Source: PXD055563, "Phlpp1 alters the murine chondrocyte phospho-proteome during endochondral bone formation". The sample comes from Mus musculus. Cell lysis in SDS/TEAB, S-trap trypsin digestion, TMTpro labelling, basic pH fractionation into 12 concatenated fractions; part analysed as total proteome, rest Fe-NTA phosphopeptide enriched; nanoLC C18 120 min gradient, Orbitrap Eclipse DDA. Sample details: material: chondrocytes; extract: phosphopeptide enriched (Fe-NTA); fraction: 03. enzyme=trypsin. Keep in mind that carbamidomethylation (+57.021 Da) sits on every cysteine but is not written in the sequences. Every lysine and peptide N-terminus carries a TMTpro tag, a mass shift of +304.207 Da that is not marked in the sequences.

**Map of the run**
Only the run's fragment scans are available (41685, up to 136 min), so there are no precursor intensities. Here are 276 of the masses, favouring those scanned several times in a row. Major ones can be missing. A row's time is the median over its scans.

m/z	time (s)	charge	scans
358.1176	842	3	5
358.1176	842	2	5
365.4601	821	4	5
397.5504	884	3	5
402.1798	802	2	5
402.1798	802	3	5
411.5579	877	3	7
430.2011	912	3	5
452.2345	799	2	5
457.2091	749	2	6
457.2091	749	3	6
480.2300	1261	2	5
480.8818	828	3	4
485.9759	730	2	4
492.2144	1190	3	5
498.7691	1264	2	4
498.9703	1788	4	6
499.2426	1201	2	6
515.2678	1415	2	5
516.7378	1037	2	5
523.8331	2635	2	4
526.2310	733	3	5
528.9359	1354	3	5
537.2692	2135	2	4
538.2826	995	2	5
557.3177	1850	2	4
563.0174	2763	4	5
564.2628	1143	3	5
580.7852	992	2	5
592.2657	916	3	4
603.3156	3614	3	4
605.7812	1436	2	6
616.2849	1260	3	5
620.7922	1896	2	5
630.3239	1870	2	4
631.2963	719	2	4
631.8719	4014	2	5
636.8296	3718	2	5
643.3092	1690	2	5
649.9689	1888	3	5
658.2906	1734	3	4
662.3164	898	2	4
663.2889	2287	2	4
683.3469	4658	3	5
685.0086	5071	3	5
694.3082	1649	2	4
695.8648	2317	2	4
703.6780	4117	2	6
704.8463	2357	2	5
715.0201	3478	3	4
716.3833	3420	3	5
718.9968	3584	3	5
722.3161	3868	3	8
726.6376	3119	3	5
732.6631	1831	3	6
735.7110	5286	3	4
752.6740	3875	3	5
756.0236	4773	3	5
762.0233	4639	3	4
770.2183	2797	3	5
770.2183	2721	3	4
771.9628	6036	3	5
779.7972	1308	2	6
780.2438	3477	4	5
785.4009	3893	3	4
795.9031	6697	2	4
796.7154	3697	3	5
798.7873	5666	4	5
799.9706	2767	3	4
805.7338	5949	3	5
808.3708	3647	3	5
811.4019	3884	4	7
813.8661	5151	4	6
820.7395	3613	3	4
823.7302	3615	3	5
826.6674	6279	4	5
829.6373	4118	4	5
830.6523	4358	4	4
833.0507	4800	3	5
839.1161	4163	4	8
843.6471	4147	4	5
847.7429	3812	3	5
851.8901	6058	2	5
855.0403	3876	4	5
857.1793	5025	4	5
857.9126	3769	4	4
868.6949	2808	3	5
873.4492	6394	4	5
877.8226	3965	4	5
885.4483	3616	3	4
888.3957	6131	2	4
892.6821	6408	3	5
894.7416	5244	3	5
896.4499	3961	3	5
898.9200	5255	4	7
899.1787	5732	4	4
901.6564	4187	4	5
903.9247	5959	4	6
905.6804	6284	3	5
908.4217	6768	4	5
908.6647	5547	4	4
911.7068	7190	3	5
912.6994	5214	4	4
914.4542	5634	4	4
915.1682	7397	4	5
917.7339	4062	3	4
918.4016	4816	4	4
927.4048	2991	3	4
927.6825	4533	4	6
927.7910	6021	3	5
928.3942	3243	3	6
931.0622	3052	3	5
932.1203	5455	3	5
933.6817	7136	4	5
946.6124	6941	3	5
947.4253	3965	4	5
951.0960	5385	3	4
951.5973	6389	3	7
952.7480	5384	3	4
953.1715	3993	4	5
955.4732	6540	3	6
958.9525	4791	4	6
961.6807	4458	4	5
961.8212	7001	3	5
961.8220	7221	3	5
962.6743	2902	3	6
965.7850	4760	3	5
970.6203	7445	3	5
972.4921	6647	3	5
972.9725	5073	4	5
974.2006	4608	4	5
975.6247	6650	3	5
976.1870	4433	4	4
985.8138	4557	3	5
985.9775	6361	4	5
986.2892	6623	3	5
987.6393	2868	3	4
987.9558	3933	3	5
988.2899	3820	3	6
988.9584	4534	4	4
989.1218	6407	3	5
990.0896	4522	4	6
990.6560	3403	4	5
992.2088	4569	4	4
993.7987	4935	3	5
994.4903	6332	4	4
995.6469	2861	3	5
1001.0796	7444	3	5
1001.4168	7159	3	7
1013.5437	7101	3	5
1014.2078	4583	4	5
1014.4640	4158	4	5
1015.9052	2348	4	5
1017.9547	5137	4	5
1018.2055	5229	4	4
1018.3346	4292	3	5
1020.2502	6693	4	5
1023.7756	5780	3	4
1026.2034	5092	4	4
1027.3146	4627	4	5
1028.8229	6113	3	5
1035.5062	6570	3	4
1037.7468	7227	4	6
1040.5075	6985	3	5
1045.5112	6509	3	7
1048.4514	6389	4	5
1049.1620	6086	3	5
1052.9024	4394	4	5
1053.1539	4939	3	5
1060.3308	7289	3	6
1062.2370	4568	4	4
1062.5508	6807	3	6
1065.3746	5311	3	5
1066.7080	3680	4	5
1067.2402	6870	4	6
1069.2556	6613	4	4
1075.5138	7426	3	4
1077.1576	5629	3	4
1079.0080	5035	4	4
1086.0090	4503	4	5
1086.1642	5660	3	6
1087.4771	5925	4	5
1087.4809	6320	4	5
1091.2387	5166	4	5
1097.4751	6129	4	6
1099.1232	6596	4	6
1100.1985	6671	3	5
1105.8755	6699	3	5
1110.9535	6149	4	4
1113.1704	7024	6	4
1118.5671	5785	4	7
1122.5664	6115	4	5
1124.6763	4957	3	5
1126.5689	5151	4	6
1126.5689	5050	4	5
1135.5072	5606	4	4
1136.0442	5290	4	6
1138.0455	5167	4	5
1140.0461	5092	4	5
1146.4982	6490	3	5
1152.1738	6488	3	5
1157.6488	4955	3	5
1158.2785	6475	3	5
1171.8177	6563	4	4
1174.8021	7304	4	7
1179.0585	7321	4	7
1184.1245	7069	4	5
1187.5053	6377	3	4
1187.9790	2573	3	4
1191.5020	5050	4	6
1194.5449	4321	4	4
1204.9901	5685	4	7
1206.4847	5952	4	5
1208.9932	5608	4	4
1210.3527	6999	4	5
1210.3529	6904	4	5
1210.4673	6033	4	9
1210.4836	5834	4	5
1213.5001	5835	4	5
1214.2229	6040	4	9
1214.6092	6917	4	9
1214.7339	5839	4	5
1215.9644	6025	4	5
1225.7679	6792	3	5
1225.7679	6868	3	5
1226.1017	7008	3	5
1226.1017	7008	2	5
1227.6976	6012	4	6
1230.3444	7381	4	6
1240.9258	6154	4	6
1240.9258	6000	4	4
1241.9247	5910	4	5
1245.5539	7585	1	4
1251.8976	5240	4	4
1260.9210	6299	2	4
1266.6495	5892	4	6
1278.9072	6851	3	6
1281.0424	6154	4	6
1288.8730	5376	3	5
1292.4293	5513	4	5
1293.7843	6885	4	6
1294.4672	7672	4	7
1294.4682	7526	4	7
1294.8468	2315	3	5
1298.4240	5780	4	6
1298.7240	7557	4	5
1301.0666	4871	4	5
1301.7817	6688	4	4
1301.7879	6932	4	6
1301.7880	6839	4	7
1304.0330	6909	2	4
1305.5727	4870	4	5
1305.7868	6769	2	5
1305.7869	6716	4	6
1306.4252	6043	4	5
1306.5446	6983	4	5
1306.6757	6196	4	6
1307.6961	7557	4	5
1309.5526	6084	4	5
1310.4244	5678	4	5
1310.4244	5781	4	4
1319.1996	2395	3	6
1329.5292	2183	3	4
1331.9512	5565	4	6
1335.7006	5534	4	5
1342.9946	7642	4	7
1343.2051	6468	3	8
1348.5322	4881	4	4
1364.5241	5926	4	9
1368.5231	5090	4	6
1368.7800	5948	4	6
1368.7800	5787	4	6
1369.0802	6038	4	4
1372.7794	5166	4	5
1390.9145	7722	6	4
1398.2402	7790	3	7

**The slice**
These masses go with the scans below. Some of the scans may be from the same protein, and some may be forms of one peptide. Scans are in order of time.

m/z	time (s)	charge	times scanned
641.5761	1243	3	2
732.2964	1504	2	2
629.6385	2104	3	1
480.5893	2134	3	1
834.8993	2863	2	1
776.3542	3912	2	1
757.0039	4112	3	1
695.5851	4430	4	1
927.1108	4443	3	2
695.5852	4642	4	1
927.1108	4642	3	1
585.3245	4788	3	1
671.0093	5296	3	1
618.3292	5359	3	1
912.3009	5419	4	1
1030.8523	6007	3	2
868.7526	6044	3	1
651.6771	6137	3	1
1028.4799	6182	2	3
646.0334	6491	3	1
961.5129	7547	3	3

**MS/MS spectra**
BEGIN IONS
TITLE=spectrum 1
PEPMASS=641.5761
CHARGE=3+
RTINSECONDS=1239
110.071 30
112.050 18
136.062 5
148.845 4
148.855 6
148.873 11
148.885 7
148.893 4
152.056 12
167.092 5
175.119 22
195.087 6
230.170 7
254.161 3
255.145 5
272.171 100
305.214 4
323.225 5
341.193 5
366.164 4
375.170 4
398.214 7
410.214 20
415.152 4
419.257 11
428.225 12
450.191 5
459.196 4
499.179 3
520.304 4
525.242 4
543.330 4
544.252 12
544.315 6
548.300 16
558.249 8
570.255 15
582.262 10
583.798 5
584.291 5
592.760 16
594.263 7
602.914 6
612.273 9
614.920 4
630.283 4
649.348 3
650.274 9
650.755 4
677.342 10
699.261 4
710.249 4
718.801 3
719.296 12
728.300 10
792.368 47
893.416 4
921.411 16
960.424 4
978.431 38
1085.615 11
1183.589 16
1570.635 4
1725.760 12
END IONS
Fragment matches: 175.12 [y1+]; 254.16 [y2-H2O+]; 255.15 [y2-NH3+]; 272.17 [y2+]; 305.21 [cleaved tag]; 419.26 [b1+]; 520.30 [b2+]; 649.35 [b3+]
Leading candidate: NTEGSY[Phospho]QCS[Phospho]CPR - low; alternatively NTEGS[Phospho]YQCS[Phospho]CPR - very low; alternatively NTEGS[Phospho]Y[Phospho]QCSCPR - very low

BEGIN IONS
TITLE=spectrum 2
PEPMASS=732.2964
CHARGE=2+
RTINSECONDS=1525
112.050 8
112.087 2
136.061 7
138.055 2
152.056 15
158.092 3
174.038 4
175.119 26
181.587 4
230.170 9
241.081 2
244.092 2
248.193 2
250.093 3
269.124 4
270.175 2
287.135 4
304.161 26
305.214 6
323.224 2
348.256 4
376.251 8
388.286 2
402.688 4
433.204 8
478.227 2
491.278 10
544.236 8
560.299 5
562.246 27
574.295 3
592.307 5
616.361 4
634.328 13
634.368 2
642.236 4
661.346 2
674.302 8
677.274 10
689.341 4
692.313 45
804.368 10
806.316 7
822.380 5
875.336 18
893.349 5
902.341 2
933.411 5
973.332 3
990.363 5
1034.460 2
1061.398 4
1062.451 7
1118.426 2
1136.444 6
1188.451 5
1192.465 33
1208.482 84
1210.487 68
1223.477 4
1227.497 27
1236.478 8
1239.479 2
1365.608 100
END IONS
Fragment matches: 112.09 [imm(R-NH3)]; 158.09 [y1-NH3+]; 175.12 [y1+]; 287.14 [y2-NH3+]; 304.16 [y2+]; 305.21 [cleaved tag]; 348.26 [a1+]; 376.25 [b1+]; 433.20 [y3+]; 491.28 [b2+]; 544.24 [y4-H2O+]; 560.30 [b3-H3PO4+]; 562.25 [y4+]; 677.27 [y5+]; 689.34 [b4-H3PO4+]; 804.37 [b5-H3PO4+]; 806.32 [y6+]; 875.34 [y7-H3PO4+]; 902.34 [b5+]; 933.41 [b6-H3PO4+]; 990.36 [y8-H3PO4+]; 1062.45 [b7-H3PO4+]
Leading candidate: ADS[Phospho]EDEEER - high

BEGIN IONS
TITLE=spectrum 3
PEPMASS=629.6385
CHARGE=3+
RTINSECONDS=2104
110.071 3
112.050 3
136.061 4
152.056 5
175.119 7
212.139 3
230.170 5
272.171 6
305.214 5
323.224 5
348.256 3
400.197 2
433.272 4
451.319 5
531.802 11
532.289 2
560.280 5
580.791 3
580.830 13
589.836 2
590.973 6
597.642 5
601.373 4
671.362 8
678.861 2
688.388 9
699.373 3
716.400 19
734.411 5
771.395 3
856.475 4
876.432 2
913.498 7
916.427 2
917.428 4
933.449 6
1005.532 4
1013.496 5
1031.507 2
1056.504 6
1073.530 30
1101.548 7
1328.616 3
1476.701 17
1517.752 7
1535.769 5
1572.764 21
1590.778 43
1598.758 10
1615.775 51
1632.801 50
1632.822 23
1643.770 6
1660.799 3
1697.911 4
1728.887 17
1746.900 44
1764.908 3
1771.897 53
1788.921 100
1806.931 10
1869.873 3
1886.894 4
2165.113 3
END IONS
Fragment matches: 175.12 [y1+]; 272.17 [y2+]; 305.21 [cleaved tag]; 601.37 [b3-H3PO4+]; 688.39 [y5+]; 716.40 [b4-H3PO4+]; 856.48 [y7+]; 876.43 [b5-H3PO4+]; 913.50 [y8+]; 933.45 [b6-H3PO4+]; 1056.50 [y9-NH3+]; 1073.53 [y9+]; 1101.55 [b8-H3PO4+]; 1328.62 [y12-H3PO4+]; 1517.75 [b11-H3PO4+]; 1886.89 [p+]
Leading candidate: RAS[Phospho]DCGPAPYRPR - high

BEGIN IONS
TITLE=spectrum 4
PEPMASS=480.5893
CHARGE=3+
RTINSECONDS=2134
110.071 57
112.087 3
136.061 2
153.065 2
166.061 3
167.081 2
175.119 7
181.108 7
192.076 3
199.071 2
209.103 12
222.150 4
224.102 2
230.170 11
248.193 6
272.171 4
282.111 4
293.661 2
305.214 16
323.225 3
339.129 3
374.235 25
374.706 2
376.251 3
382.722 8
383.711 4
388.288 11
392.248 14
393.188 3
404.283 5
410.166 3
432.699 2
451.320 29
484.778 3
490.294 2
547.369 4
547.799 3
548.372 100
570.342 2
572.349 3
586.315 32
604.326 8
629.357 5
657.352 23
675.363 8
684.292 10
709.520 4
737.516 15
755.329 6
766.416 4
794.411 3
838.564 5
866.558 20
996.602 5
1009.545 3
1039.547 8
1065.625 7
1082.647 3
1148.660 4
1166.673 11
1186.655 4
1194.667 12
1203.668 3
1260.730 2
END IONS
Fragment matches: 110.07 [imm(H)]; 181.11 [internal AH-CO]; 209.10 [internal AH]; 305.21 [cleaved tag]; 451.32 [y1+]; 484.78 [y6++]; 548.37 [y2+]; 586.32 [b3-H3PO4+]; 657.35 [b4-H3PO4+]; 684.29 [b3+]; 755.33 [b4+]; 794.41 [b5-H3PO4+]
Leading candidate: S[Phospho]PDAHPK - high

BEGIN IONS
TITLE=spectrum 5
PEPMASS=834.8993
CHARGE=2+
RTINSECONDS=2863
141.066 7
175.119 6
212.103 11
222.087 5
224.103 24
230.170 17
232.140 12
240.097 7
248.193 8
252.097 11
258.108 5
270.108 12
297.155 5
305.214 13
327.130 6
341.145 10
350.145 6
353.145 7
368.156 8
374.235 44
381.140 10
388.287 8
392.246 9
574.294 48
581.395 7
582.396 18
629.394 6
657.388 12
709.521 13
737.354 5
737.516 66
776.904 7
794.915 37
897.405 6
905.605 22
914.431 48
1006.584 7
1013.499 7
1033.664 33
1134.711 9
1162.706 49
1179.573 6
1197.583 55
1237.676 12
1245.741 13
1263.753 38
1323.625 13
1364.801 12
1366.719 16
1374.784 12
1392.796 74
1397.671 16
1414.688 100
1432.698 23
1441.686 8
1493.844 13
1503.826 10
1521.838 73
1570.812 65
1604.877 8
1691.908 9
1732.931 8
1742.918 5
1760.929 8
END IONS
Fragment matches: 175.12 [y1+]; 232.14 [y2+]; 305.21 [cleaved tag]; 574.29 [y6+]; 657.39 [b4-H3PO4+]; 737.35 [b4-H2O+]; 897.41 [y9-NH3+]; 914.43 [y9+]; 1013.50 [y10+]; 1179.57 [y12-H2O+]; 1197.58 [y12+]
Leading candidate: S[Phospho]PSVPQDAAAEGR - high

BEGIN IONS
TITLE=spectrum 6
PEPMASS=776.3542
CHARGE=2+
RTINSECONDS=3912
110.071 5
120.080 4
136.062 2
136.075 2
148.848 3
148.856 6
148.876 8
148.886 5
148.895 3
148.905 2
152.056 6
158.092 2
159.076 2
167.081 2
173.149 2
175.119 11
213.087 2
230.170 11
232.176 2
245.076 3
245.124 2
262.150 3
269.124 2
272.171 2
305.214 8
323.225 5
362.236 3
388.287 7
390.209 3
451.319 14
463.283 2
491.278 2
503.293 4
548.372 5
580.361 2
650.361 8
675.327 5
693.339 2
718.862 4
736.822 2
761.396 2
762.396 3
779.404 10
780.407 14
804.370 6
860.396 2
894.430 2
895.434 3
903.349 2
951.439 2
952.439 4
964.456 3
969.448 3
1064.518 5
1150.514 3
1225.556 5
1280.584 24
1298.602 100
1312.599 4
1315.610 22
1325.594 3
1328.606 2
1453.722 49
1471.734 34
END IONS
Fragment matches: 120.08 [imm(F)]; 158.09 [y1-NH3+]; 175.12 [y1+]; 245.12 [y2-NH3+]; 262.15 [y2+]; 305.21 [cleaved tag]; 362.24 [b1+]; 390.21 [y3+]; 463.28 [a2+]; 491.28 [b2+]; 503.29 [y4+]; 650.36 [y5+]; 675.33 [b4-H3PO4+]; 761.40 [y6-H2O+]; 779.40 [y6+]; 804.37 [b5-H3PO4+]; 894.43 [y7+]; 951.44 [b6-H3PO4+]; 1064.52 [b7-H3PO4+]
Leading candidate: GES[Phospho]DEFLQSR - high

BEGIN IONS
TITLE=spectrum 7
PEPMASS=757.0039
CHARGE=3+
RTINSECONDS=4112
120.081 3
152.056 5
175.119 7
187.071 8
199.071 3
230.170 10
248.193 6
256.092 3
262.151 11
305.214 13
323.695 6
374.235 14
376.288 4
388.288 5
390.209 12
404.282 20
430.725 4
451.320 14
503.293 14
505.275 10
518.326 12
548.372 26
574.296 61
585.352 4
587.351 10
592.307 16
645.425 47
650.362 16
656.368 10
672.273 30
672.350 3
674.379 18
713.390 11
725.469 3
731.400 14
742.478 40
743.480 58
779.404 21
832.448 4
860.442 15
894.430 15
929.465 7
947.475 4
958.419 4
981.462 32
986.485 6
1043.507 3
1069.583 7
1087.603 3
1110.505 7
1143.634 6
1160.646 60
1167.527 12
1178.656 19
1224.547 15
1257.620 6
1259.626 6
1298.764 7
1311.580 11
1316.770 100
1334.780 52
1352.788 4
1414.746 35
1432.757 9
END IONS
Compared with scan 6, this peptide measures about 717.30 Da heavier. Recurring here: that scan's y1+, y2+, y3+, y4+, y5+, y6+ and y7+.
Fragment matches: 120.08 [imm(F)]; 175.12 [y1+]; 262.15 [y2+]; 305.21 [cleaved tag]; 376.29 [a1+]; 390.21 [y3+]; 404.28 [b1+]; 503.29 [y4+]; 518.33 [b2+]; 587.35 [b3-H3PO4+]; 650.36 [y5+]; 674.38 [b4-H3PO4+]; 731.40 [b5-H3PO4+]; 779.40 [y6+]; 860.44 [b6-H3PO4+]; 894.43 [y7+]; 947.48 [b7-H3PO4+]; 958.42 [b6+]; 981.46 [y8+]; 1110.51 [y9+]; 1167.53 [y10+]; 1224.55 [y11+]; 1311.58 [y12+]
Leading candidate: VNS[Phospho]SGESGGESDEFLQSR - low; alternatively VNSS[Phospho]GESGGESDEFLQSR - low

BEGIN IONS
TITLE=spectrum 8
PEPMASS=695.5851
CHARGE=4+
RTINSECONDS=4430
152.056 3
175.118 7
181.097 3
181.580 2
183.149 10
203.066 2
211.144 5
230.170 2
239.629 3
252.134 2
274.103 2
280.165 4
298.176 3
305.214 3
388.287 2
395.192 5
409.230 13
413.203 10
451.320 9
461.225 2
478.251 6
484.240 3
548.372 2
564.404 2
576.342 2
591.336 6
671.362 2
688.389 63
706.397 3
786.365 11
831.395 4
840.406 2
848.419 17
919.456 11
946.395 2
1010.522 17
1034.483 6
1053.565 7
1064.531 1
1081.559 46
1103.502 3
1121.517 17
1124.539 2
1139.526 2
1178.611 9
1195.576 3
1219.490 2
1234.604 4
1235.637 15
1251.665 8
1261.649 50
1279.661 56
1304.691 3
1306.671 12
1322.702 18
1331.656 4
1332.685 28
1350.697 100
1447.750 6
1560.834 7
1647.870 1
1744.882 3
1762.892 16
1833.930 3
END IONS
Fragment matches: 175.12 [y1+]; 183.15 [internal PL-CO]; 203.07 [internal SD]; 211.14 [internal PL]; 239.63 [y4-H3PO4++]; 274.10 [internal SDA]; 280.17 [b2-NH3++]; 298.18 [internal PLS]; 305.21 [cleaved tag]; 409.23 [y3+]; 413.20 [internal PLSD]; 478.25 [y4-H3PO4+]; 484.24 [internal PLSDA]; 576.34 [b2+]; 591.34 [y5-H3PO4+]; 688.39 [y6-H3PO4+]; 786.37 [y6+]; 848.42 [y7-H3PO4+]; 919.46 [y8-H3PO4+]; 946.40 [y7+]; 1010.52 [b6+]; 1034.48 [y9-H3PO4+]; 1053.57 [a7+]; 1064.53 [b7-NH3+]; 1081.56 [b7+]; 1121.52 [y10-H3PO4+]; 1178.61 [b8+]; 1219.49 [y10+]; 1234.60 [y11-H3PO4+]; 1251.67 [a9+]; 1261.65 [b9-H2O+]; 1279.66 [b9+]; 1322.70 [a10+]; 1331.66 [y12-H3PO4+]; 1332.69 [b10-H2O+]; 1350.70 [b10+]; 1447.75 [b11+]; 1560.83 [b12+]; 1647.87 [b13+]; 1744.88 [b14-H2O+]; 1762.89 [b14+]; 1833.93 [b15+]
Leading candidate: RDFASEAPTAPLSDACPLS[Phospho]PHR - high

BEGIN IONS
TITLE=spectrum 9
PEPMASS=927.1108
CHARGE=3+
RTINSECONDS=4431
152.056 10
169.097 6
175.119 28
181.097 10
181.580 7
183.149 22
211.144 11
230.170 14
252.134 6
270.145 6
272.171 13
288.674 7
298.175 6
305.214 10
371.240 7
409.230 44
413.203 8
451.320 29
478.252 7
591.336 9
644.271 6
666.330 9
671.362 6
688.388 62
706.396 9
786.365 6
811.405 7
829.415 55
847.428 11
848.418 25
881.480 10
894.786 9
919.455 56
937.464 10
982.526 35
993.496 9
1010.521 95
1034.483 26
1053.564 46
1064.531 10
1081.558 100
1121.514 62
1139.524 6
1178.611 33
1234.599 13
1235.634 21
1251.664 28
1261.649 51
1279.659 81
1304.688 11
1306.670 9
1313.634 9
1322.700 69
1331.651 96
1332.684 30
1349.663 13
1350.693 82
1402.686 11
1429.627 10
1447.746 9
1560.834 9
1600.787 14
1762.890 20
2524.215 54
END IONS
The same neutral mass as scan 8, in a different charge state and at about the same time. Shared peaks include scan 8's b9+, b10+, b11+, b12+, b14+, y1+, y3+ and y6+.
Fragment matches: 169.10 [internal AP]; 175.12 [y1+]; 183.15 [internal PL-CO]; 211.14 [internal PL]; 252.13 [internal APT-H2O]; 270.15 [internal APT]; 288.67 [b2++]; 298.18 [internal PLS]; 305.21 [cleaved tag]; 409.23 [y3+]; 413.20 [internal PLSD]; 478.25 [y4-H3PO4+]; 591.34 [y5-H3PO4+]; 644.27 [internal PLSDAC]; 666.33 [y12-H3PO4++]; 688.39 [y6-H3PO4+]; 786.37 [y6+]; 848.42 [y7-H3PO4+]; 881.48 [b5+]; 919.46 [y8-H3PO4+]; 982.53 [a6+]; 993.50 [b6-NH3+]; 1010.52 [b6+]; 1034.48 [y9-H3PO4+]; 1053.56 [a7+]; 1064.53 [b7-NH3+]; 1081.56 [b7+]; 1121.51 [y10-H3PO4+]; 1178.61 [b8+]; 1251.66 [a9+]; 1261.65 [b9-H2O+]; 1279.66 [b9+]; 1322.70 [a10+]; 1331.65 [y12-H3PO4+]; 1332.68 [b10-H2O+]; 1350.69 [b10+]; 1402.69 [y13-H3PO4+]; 1429.63 [y12+]; 1447.75 [b11+]; 1560.83 [b12+]; 1600.79 [y15-H3PO4+]; 1762.89 [b14+]
Leading candidate: RDFASEAPTAPLSDACPLS[Phospho]PHR - high

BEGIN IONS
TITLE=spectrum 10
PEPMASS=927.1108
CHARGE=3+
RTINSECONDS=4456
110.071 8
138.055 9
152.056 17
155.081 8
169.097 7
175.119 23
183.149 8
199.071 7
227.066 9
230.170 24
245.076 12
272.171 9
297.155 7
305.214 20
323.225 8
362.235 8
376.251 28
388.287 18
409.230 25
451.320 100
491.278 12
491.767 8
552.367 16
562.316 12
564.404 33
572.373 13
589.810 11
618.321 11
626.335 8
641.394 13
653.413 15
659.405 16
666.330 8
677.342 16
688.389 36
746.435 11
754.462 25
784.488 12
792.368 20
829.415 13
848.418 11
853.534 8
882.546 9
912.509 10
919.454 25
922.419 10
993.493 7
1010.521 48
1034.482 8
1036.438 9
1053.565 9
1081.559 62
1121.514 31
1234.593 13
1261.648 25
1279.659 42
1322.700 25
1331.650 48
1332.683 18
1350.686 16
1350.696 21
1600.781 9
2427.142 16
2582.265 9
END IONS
Same precursor as scan 9 and at about the same time. Shared peaks include scan 9's b6+, b7+, b9+, b10+, y1+ and y3+.
Fragment matches: 110.07 [imm(H)]; 169.10 [internal AP]; 175.12 [y1+]; 305.21 [cleaved tag]; 409.23 [y3+]; 589.81 [b8++]; 666.33 [y12-H3PO4++]; 688.39 [y6-H3PO4+]; 848.42 [y7-H3PO4+]; 919.45 [y8-H3PO4+]; 993.49 [b6-NH3+]; 1010.52 [b6+]; 1034.48 [y9-H3PO4+]; 1053.57 [a7+]; 1081.56 [b7+]; 1121.51 [y10-H3PO4+]; 1261.65 [b9-H2O+]; 1279.66 [b9+]; 1322.70 [a10+]; 1331.65 [y12-H3PO4+]; 1332.68 [b10-H2O+]; 1350.70 [b10+]; 1600.78 [y15-H3PO4+]
Leading candidate: RDFASEAPTAPLSDACPLS[Phospho]PHR - high

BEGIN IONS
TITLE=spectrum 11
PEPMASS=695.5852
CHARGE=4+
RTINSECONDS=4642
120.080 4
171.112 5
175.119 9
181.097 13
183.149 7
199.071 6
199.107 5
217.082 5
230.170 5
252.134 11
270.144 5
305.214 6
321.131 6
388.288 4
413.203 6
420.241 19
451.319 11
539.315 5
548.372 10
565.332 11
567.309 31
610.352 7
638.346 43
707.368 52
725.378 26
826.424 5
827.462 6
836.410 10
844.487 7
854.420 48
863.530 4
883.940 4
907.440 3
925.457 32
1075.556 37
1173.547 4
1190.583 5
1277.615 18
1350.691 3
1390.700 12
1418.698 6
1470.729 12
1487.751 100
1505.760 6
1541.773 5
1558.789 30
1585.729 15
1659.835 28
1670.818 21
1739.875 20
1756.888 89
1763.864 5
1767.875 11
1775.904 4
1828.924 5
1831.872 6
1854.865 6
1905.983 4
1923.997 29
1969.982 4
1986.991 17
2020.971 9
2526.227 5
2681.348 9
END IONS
Fragment matches: 120.08 [imm(F)]; 171.11 [internal PT-CO]; 175.12 [y1+]; 181.10 [internal PT-H2O]; 199.07 [internal SE-H2O]; 199.11 [internal PT]; 217.08 [internal SE]; 252.13 [internal APT-H2O]; 270.14 [internal APT]; 305.21 [cleaved tag]; 413.20 [internal PLSD]; 420.24 [b1+]; 539.32 [a2+]; 565.33 [y4+]; 567.31 [b2+]; 610.35 [a3+]; 638.35 [b3+]; 707.37 [b4-H2O+]; 725.38 [b4+]; 826.42 [a5+]; 836.41 [b5-H2O+]; 844.49 [y7-H3PO4+]; 854.42 [b5+]; 907.44 [b6-H2O+]; 925.46 [b6+]; 1075.56 [y9-H3PO4+]; 1190.58 [y10-H3PO4+]; 1277.62 [y11-H3PO4+]; 1390.70 [y12-H3PO4+]; 1487.75 [y13-H3PO4+]; 1558.79 [y14-H3PO4+]; 1585.73 [y13+]; 1756.89 [y16-H3PO4+]; 1854.87 [y16+]
Leading candidate: DFASEAPTAPLSDACPLS[Phospho]PHRR - high

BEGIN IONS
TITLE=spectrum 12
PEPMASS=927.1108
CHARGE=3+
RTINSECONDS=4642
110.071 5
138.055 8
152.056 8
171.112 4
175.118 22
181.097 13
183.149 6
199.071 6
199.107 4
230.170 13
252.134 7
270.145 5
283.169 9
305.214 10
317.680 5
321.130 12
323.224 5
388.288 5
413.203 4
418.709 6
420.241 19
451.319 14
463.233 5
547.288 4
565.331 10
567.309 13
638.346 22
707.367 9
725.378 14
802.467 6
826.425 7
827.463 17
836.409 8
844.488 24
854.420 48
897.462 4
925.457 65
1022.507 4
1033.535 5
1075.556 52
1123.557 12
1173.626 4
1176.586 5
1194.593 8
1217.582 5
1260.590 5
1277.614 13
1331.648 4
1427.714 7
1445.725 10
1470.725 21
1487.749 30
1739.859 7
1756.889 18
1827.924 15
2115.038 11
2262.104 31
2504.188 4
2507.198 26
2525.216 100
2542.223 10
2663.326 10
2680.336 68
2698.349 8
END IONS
Same neutral mass as scan 11, in a different charge state and at about the same time. Shared peaks include scan 11's b1+, b2+, b3+, b4+, b5+, b6+, y1+ and y4+.
Fragment matches: 110.07 [imm(H)]; 171.11 [internal PT-CO]; 175.12 [y1+]; 181.10 [internal PT-H2O]; 199.11 [internal PT]; 252.13 [internal APT-H2O]; 270.15 [internal APT]; 283.17 [y4++]; 305.21 [cleaved tag]; 317.68 [y5-H3PO4++]; 413.20 [internal PLSD]; 420.24 [b1+]; 565.33 [y4+]; 567.31 [b2+]; 638.35 [b3+]; 707.37 [b4-H2O+]; 725.38 [b4+]; 826.43 [a5+]; 836.41 [b5-H2O+]; 844.49 [y7-H3PO4+]; 854.42 [b5+]; 897.46 [a6+]; 925.46 [b6+]; 1022.51 [b7+]; 1075.56 [y9-H3PO4+]; 1123.56 [b8+]; 1176.59 [b9-H2O+]; 1194.59 [b9+]; 1277.61 [y11-H3PO4+]; 1487.75 [y13-H3PO4+]; 1756.89 [y16-H3PO4+]; 1827.92 [y17-H3PO4+]; 2115.04 [y20-H3PO4+]; 2262.10 [y21-H3PO4+]
Leading candidate: DFASEAPTAPLSDACPLS[Phospho]PHRR - high

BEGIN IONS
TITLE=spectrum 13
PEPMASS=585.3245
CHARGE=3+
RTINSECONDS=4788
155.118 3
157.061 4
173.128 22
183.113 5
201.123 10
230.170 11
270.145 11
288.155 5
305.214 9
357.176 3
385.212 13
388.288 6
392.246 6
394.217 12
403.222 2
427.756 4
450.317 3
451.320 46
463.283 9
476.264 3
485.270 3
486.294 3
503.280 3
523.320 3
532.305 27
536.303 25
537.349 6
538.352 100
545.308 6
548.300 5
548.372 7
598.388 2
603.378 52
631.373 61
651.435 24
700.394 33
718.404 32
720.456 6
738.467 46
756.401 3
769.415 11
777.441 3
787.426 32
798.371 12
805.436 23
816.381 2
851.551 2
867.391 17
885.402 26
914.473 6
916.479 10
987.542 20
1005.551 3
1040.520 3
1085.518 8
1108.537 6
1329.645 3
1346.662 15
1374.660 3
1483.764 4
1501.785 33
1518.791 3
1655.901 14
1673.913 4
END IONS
Fragment matches: 173.13 [internal SI-CO]; 183.11 [internal SI-H2O]; 201.12 [internal SI]; 270.15 [internal SSI-H2O]; 288.16 [internal SSI]; 305.21 [cleaved tag]; 392.25 [b1+]; 451.32 [y1+]; 463.28 [b2+]; 532.31 [b3-H3PO4+]; 538.35 [y2+]; 631.37 [b4-H3PO4+]; 651.44 [y3+]; 718.40 [b5-H3PO4+]; 720.46 [y4-H2O+]; 738.47 [y4+]; 798.37 [b5-H2O+]; 805.44 [b6-H3PO4+]; 816.38 [b5+]; 851.55 [y5+]; 885.40 [b6-H2O+]; 1005.55 [b8-H3PO4+]; 1085.52 [b8-H2O+]
Leading candidate: SAS[Phospho]VSSISLSK - high

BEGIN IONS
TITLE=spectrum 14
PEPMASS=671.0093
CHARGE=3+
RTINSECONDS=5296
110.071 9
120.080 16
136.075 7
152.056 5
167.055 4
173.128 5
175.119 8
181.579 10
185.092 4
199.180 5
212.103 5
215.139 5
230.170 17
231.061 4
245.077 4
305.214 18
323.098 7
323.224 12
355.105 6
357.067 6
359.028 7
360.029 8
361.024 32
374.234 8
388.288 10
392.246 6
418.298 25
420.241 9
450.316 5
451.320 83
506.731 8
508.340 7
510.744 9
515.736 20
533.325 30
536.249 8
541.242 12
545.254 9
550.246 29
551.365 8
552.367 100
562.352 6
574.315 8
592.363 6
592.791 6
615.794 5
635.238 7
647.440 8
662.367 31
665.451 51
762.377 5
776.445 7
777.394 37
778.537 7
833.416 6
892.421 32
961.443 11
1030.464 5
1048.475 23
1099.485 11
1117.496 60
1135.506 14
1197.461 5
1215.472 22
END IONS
Fragment matches: 215.14 [internal LT]; 231.06 [internal DD]; 245.08 [internal DE]; 305.21 [cleaved tag]; 418.30 [b1+]; 451.32 [y1+]; 533.33 [b2+]; 552.37 [y2+]; 647.44 [y3-H2O+]; 662.37 [b3+]; 665.45 [y3+]; 777.39 [b4+]; 778.54 [y4+]; 892.42 [b5+]; 961.44 [b6-H3PO4+]; 1048.48 [b7-H3PO4+]; 1135.51 [b8-H3PO4+]; 1215.47 [b8-H2O+]
Leading candidate: LDEDDS[Phospho]SSLLTK - medium; alternatively LDEDDSS[Phospho]SLLTK - very low; alternatively LDEDDSSS[Phospho]LLTK - very low

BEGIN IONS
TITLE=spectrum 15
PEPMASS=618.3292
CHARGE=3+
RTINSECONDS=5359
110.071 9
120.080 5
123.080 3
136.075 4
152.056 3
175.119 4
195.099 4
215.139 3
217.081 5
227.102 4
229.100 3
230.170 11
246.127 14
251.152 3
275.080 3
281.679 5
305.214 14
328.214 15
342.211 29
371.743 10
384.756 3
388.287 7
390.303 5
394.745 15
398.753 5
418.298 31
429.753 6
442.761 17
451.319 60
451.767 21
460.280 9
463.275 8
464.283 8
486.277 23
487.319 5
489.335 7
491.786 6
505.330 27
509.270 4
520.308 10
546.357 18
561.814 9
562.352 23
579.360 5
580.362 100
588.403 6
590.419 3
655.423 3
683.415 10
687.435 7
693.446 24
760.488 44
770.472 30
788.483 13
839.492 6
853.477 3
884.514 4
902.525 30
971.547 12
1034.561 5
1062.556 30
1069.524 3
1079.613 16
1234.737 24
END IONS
Fragment matches: 275.08 [internal NC]; 281.68 [y2-H2O++]; 305.21 [cleaved tag]; 390.30 [a1+]; 418.30 [b1+]; 451.32 [y1+]; 487.32 [b2-H2O+]; 505.33 [b2+]; 562.35 [y2-H2O+]; 580.36 [y2+]; 590.42 [a3+]; 687.44 [b4-H3PO4+]; 693.45 [y3+]; 788.48 [b5-H3PO4+]; 853.48 [y4+]; 902.53 [b6-H3PO4+]; 1062.56 [b7-H3PO4+]
Leading candidate: LSLS[Phospho]TNCIEK - medium; alternatively LSLST[Phospho]NCIEK - very low

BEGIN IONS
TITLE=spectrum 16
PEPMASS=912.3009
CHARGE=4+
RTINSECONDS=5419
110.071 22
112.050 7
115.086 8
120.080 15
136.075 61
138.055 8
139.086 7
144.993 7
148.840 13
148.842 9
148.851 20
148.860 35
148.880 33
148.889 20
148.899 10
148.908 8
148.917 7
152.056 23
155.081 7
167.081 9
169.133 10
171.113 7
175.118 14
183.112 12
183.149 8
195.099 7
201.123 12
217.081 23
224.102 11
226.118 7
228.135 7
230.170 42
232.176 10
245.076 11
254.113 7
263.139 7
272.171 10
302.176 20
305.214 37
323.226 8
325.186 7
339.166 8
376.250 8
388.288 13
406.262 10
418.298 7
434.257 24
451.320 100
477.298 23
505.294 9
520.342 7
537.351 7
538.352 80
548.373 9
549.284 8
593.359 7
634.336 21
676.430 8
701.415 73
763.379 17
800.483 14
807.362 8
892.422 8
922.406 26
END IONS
Fragment matches: nothing assigned
Leading candidate: none found

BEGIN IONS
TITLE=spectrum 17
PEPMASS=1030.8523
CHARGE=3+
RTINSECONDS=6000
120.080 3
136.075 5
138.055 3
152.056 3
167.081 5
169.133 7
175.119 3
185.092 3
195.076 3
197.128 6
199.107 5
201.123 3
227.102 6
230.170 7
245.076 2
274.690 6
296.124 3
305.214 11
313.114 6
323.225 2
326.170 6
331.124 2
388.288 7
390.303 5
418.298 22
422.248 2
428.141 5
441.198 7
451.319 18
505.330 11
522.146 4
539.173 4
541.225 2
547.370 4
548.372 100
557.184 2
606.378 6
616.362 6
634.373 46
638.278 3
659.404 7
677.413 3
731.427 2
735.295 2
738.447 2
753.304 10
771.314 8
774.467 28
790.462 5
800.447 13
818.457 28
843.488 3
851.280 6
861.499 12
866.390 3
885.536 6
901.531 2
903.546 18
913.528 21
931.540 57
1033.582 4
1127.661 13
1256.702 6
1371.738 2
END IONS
Fragment matches: 136.08 [imm(Y)]; 167.08 [internal PS-H2O]; 169.13 [internal PV-CO]; 185.09 [internal PS]; 197.13 [internal PV]; 199.11 [internal EP-CO]; 201.12 [internal SL]; 227.10 [internal EP]; 245.08 [internal ED]; 274.69 [y2++]; 305.21 [cleaved tag]; 326.17 [internal PVE]; 390.30 [a1+]; 418.30 [b1+]; 422.25 [y5-H2O++]; 441.20 [internal PVED]; 451.32 [y1+]; 505.33 [b2+]; 548.37 [y2+]; 606.38 [a3+]; 616.36 [b3-H2O+]; 634.37 [b3+]; 659.40 [y3-H2O+]; 677.41 [y3+]; 731.43 [b4+]; 774.47 [y4+]; 790.46 [a5+]; 800.45 [b5-H2O+]; 818.46 [b5+]; 843.49 [y5-H2O+]; 861.50 [y5+]; 903.55 [a6+]; 913.53 [b6-H2O+]; 931.54 [b6+]; 1033.58 [y7+]; 1127.66 [b8+]; 1256.70 [b9+]; 1371.74 [b10+]
Leading candidate: LSEPSLPVEDS[Phospho]QDLYTASPEPK - medium; alternatively LSEPSLPVEDSQDLY[Phospho]TASPEPK - very low

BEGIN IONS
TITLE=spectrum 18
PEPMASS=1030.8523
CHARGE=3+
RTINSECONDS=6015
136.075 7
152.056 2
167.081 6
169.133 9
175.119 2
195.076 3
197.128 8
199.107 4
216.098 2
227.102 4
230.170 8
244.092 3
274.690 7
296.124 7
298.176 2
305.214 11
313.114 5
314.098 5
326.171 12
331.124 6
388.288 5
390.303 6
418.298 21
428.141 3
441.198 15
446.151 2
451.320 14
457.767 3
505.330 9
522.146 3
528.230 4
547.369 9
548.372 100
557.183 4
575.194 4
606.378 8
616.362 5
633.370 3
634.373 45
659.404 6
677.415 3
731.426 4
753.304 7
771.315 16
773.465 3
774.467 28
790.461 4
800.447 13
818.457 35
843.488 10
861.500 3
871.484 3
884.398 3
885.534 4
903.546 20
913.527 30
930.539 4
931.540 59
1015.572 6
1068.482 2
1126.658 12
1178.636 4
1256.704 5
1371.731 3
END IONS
Fragment matches: 136.08 [imm(Y)]; 169.13 [internal PV-CO]; 197.13 [internal PV]; 199.11 [internal EP-CO]; 216.10 [internal SQ]; 227.10 [internal EP]; 244.09 [internal QD]; 274.69 [y2++]; 298.18 [internal PSL]; 305.21 [cleaved tag]; 313.11 [internal DSQ-H2O]; 326.17 [internal PVE]; 331.12 [internal DSQ]; 390.30 [a1+]; 418.30 [b1+]; 441.20 [internal PVED]; 446.15 [internal DSQD]; 451.32 [y1+]; 457.77 [y6-H3PO4++]; 505.33 [b2+]; 528.23 [internal PVEDS]; 548.37 [y2+]; 606.38 [a3+]; 616.36 [b3-H2O+]; 634.37 [b3+]; 659.40 [y3-H2O+]; 677.42 [y3+]; 731.43 [b4+]; 774.47 [y4+]; 790.46 [a5+]; 800.45 [b5-H2O+]; 818.46 [b5+]; 843.49 [y5-H3PO4+]; 903.55 [a6+]; 913.53 [b6-H2O+]; 931.54 [b6+]; 1015.57 [y7-H3PO4+]; 1178.64 [y8-H3PO4+]; 1256.70 [b9+]; 1371.73 [b10+]
Leading candidate: LSEPSLPVEDSQDLYTAS[Phospho]PEPK - medium; alternatively LSEPSLPVEDSQDLYT[Phospho]ASPEPK - very low

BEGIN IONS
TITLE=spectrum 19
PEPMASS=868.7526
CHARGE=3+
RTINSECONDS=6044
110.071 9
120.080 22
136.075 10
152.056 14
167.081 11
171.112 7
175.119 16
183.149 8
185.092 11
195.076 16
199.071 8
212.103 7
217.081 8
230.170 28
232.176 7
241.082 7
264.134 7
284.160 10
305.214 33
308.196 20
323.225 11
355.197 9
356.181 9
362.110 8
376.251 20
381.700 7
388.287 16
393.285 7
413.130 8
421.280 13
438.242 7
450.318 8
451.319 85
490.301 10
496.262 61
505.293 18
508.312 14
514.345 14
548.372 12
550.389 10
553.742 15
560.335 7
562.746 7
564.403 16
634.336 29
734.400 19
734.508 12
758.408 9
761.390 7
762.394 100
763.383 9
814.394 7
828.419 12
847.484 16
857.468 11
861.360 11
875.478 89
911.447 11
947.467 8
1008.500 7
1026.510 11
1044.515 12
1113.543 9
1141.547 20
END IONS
Fragment matches: 110.07 [imm(H)]; 175.12 [y1+]; 305.21 [cleaved tag]; 308.20 [internal LPP]; 362.11 [internal S[Phospho]PP]; 376.25 [b1+]; 421.28 [internal LPPL]; 496.26 [y4+]; 505.29 [b2+]; 562.75 [y10-H2O++]; 634.34 [b3+]; 734.40 [a4+]; 762.39 [b4+]; 763.38 [y7-H3PO4+]; 847.48 [a5+]; 857.47 [b5-H2O+]; 861.36 [y7+]; 875.48 [b5+]; 947.47 [y9-H3PO4+]; 1044.52 [y10-H3PO4+]
Leading candidate: AEEQLPPLLS[Phospho]PPSPST[Phospho]PHSR - medium; alternatively AEEQLPPLLS[Phospho]PPSPS[Phospho]TPHSR - very low

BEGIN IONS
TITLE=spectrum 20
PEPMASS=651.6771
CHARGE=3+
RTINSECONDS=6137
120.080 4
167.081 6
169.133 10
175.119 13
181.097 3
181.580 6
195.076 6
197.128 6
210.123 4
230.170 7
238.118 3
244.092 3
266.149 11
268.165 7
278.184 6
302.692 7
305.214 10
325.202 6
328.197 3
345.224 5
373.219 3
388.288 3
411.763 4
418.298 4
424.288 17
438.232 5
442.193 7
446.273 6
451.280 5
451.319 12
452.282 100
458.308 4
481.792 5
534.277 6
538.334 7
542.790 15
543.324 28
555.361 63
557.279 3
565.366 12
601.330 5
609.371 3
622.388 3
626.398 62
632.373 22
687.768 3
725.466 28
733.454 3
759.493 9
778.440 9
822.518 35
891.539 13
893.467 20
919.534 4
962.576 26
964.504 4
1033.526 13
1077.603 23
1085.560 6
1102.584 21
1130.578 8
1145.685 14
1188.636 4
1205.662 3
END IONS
Fragment matches: 120.08 [imm(F)]; 169.13 [internal PV-CO]; 175.12 [y1+]; 197.13 [internal PV]; 244.09 [internal QD]; 268.17 [internal PVA]; 278.18 [y5++]; 305.21 [cleaved tag]; 328.20 [y3-NH3+]; 345.22 [y3+]; 411.76 [y8++]; 424.29 [a1+]; 442.19 [internal PTQD]; 446.27 [y9-H3PO4++]; 452.28 [b1+]; 458.31 [y4+]; 481.79 [y10-H3PO4++]; 538.33 [y5-NH3+]; 555.36 [y5+]; 609.37 [y6-NH3+]; 622.39 [a3+]; 626.40 [y6+]; 632.37 [b3-H2O+]; 725.47 [y7+]; 778.44 [b4+]; 822.52 [y8+]; 891.54 [y9-H3PO4+]; 893.47 [b5+]; 962.58 [y10-H3PO4+]; 964.50 [b6+]; 1033.53 [b7-H3PO4+]; 1077.60 [y11-H3PO4+]; 1130.58 [b8-H3PO4+]; 1205.66 [y12-H3PO4+]
Leading candidate: FPTQDAS[Phospho]PVAPLGLR - high

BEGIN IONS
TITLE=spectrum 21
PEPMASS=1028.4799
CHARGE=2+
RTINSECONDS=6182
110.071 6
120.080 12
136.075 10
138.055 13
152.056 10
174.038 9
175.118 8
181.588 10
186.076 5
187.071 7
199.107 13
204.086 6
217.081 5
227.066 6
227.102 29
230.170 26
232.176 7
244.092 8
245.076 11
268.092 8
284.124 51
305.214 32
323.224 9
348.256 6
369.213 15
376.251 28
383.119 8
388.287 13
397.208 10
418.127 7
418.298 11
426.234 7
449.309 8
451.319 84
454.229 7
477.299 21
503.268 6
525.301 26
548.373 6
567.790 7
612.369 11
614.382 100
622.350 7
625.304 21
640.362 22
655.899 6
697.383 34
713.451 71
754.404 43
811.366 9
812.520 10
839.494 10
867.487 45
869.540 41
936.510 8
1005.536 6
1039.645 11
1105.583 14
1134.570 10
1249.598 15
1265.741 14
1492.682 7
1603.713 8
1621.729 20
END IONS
Fragment matches: nothing assigned
Leading candidate: unassigned

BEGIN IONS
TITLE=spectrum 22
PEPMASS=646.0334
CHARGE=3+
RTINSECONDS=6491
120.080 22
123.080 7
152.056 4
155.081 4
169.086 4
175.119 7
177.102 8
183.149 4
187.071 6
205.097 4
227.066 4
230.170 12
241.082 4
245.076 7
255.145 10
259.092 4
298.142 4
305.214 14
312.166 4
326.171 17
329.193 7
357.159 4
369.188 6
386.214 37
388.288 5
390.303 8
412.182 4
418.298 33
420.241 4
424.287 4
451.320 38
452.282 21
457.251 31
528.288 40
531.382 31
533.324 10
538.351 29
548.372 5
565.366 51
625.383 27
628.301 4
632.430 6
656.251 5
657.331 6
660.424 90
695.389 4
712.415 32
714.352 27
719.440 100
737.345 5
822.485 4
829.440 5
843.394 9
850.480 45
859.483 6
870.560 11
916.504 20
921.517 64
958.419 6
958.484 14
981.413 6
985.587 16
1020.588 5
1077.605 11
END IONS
Fragment matches: 120.08 [imm(F)]; 155.08 [internal PG]; 177.10 [internal GF-CO]; 205.10 [internal GF]; 305.21 [cleaved tag]; 357.16 [internal PGMA]; 424.29 [a1+]; 451.32 [y1+]; 452.28 [b1+]; 538.35 [y2+]; 565.37 [b2+]; 625.38 [y3+]; 695.39 [y4-NH3+]; 712.42 [y4+]; 719.44 [b4+]; 822.49 [a5+]; 850.48 [b5+]; 859.48 [y5+]; 916.50 [y6+]; 921.52 [b6+]; 1020.59 [b7+]; 1077.61 [b8+]
Leading candidate: FLPGMAVGFSSSK - high

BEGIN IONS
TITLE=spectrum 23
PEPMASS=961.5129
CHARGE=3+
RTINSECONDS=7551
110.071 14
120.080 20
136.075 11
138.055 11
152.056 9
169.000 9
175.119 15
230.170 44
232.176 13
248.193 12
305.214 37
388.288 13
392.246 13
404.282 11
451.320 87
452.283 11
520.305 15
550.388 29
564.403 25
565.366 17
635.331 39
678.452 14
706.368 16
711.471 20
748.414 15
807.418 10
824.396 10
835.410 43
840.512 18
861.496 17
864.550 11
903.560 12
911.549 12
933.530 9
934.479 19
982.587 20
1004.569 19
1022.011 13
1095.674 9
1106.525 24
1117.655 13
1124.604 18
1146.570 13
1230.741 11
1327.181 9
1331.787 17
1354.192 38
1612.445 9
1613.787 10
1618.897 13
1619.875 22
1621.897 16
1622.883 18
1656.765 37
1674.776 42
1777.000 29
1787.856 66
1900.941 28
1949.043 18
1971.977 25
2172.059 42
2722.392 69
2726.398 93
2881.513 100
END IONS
Fragment matches: nothing assigned
Leading candidate: no reliable match

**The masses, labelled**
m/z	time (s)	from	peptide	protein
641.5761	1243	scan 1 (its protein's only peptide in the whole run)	NTEGSY[Phospho]QCS[Phospho]CPR (site uncertain)	Fbn2 (rests on one peptide)
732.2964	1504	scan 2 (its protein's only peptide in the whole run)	ADS[Phospho]EDEEER	Pcgf6 (rests on one peptide)
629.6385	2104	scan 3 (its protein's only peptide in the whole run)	RAS[Phospho]DCGPAPYRPR	Sh2d5 (rests on one peptide)
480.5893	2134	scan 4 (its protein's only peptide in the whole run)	S[Phospho]PDAHPK	Adar (rests on one peptide)
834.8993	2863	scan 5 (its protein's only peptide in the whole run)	S[Phospho]PSVPQDAAAEGR	Gon4l (rests on one peptide)
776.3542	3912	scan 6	GES[Phospho]DEFLQSR	Eif5b
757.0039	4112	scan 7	VNS[Phospho]SGESGGESDEFLQSR (site uncertain)	Eif5b
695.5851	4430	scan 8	RDFASEAPTAPLSDACPLS[Phospho]PHR	Mprip
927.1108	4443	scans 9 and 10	RDFASEAPTAPLSDACPLS[Phospho]PHR	Mprip
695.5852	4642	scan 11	DFASEAPTAPLSDACPLS[Phospho]PHRR	Mprip
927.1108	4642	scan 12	DFASEAPTAPLSDACPLS[Phospho]PHRR	Mprip
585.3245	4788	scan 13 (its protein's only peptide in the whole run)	SAS[Phospho]VSSISLSK	Sos1 (rests on one peptide)
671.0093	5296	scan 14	LDEDDS[Phospho]SSLLTK (site uncertain)	Clspn
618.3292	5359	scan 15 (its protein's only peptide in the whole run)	LSLS[Phospho]TNCIEK (site uncertain)	Dnal1 (rests on one peptide)
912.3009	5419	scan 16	no label	-
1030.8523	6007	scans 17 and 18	LSEPSLPVEDSQDLYTAS[Phospho]PEPK (site uncertain)	Clspn
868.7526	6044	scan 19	AEEQLPPLLS[Phospho]PPSPST[Phospho]PHSR (site uncertain)	Mprip
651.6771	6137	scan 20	FPTQDAS[Phospho]PVAPLGLR	Clspn
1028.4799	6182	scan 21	no label	-
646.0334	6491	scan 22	FLPGMAVGFSSSK	Srm
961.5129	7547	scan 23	no label	-

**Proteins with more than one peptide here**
- Scans 6 and 7: 2 peptides of Eukaryotic translation initiation factor 5B (Eif5b, Q05D44). These scans cover residues 181-198 of its 1216 residues.
- Scans 8, 9, 10, 11, 12 and 19: 3 peptides of Myosin phosphatase Rho-interacting protein (Mprip, P97434). These scans cover residues 280-299 and 346-368 of its 1024 residues.
- Scans 14, 17, 18 and 20: 3 peptides of Claspin (Clspn, Q80YR7). These scans cover residues 735-746, 806-827 and 926-940 of its 1315 residues.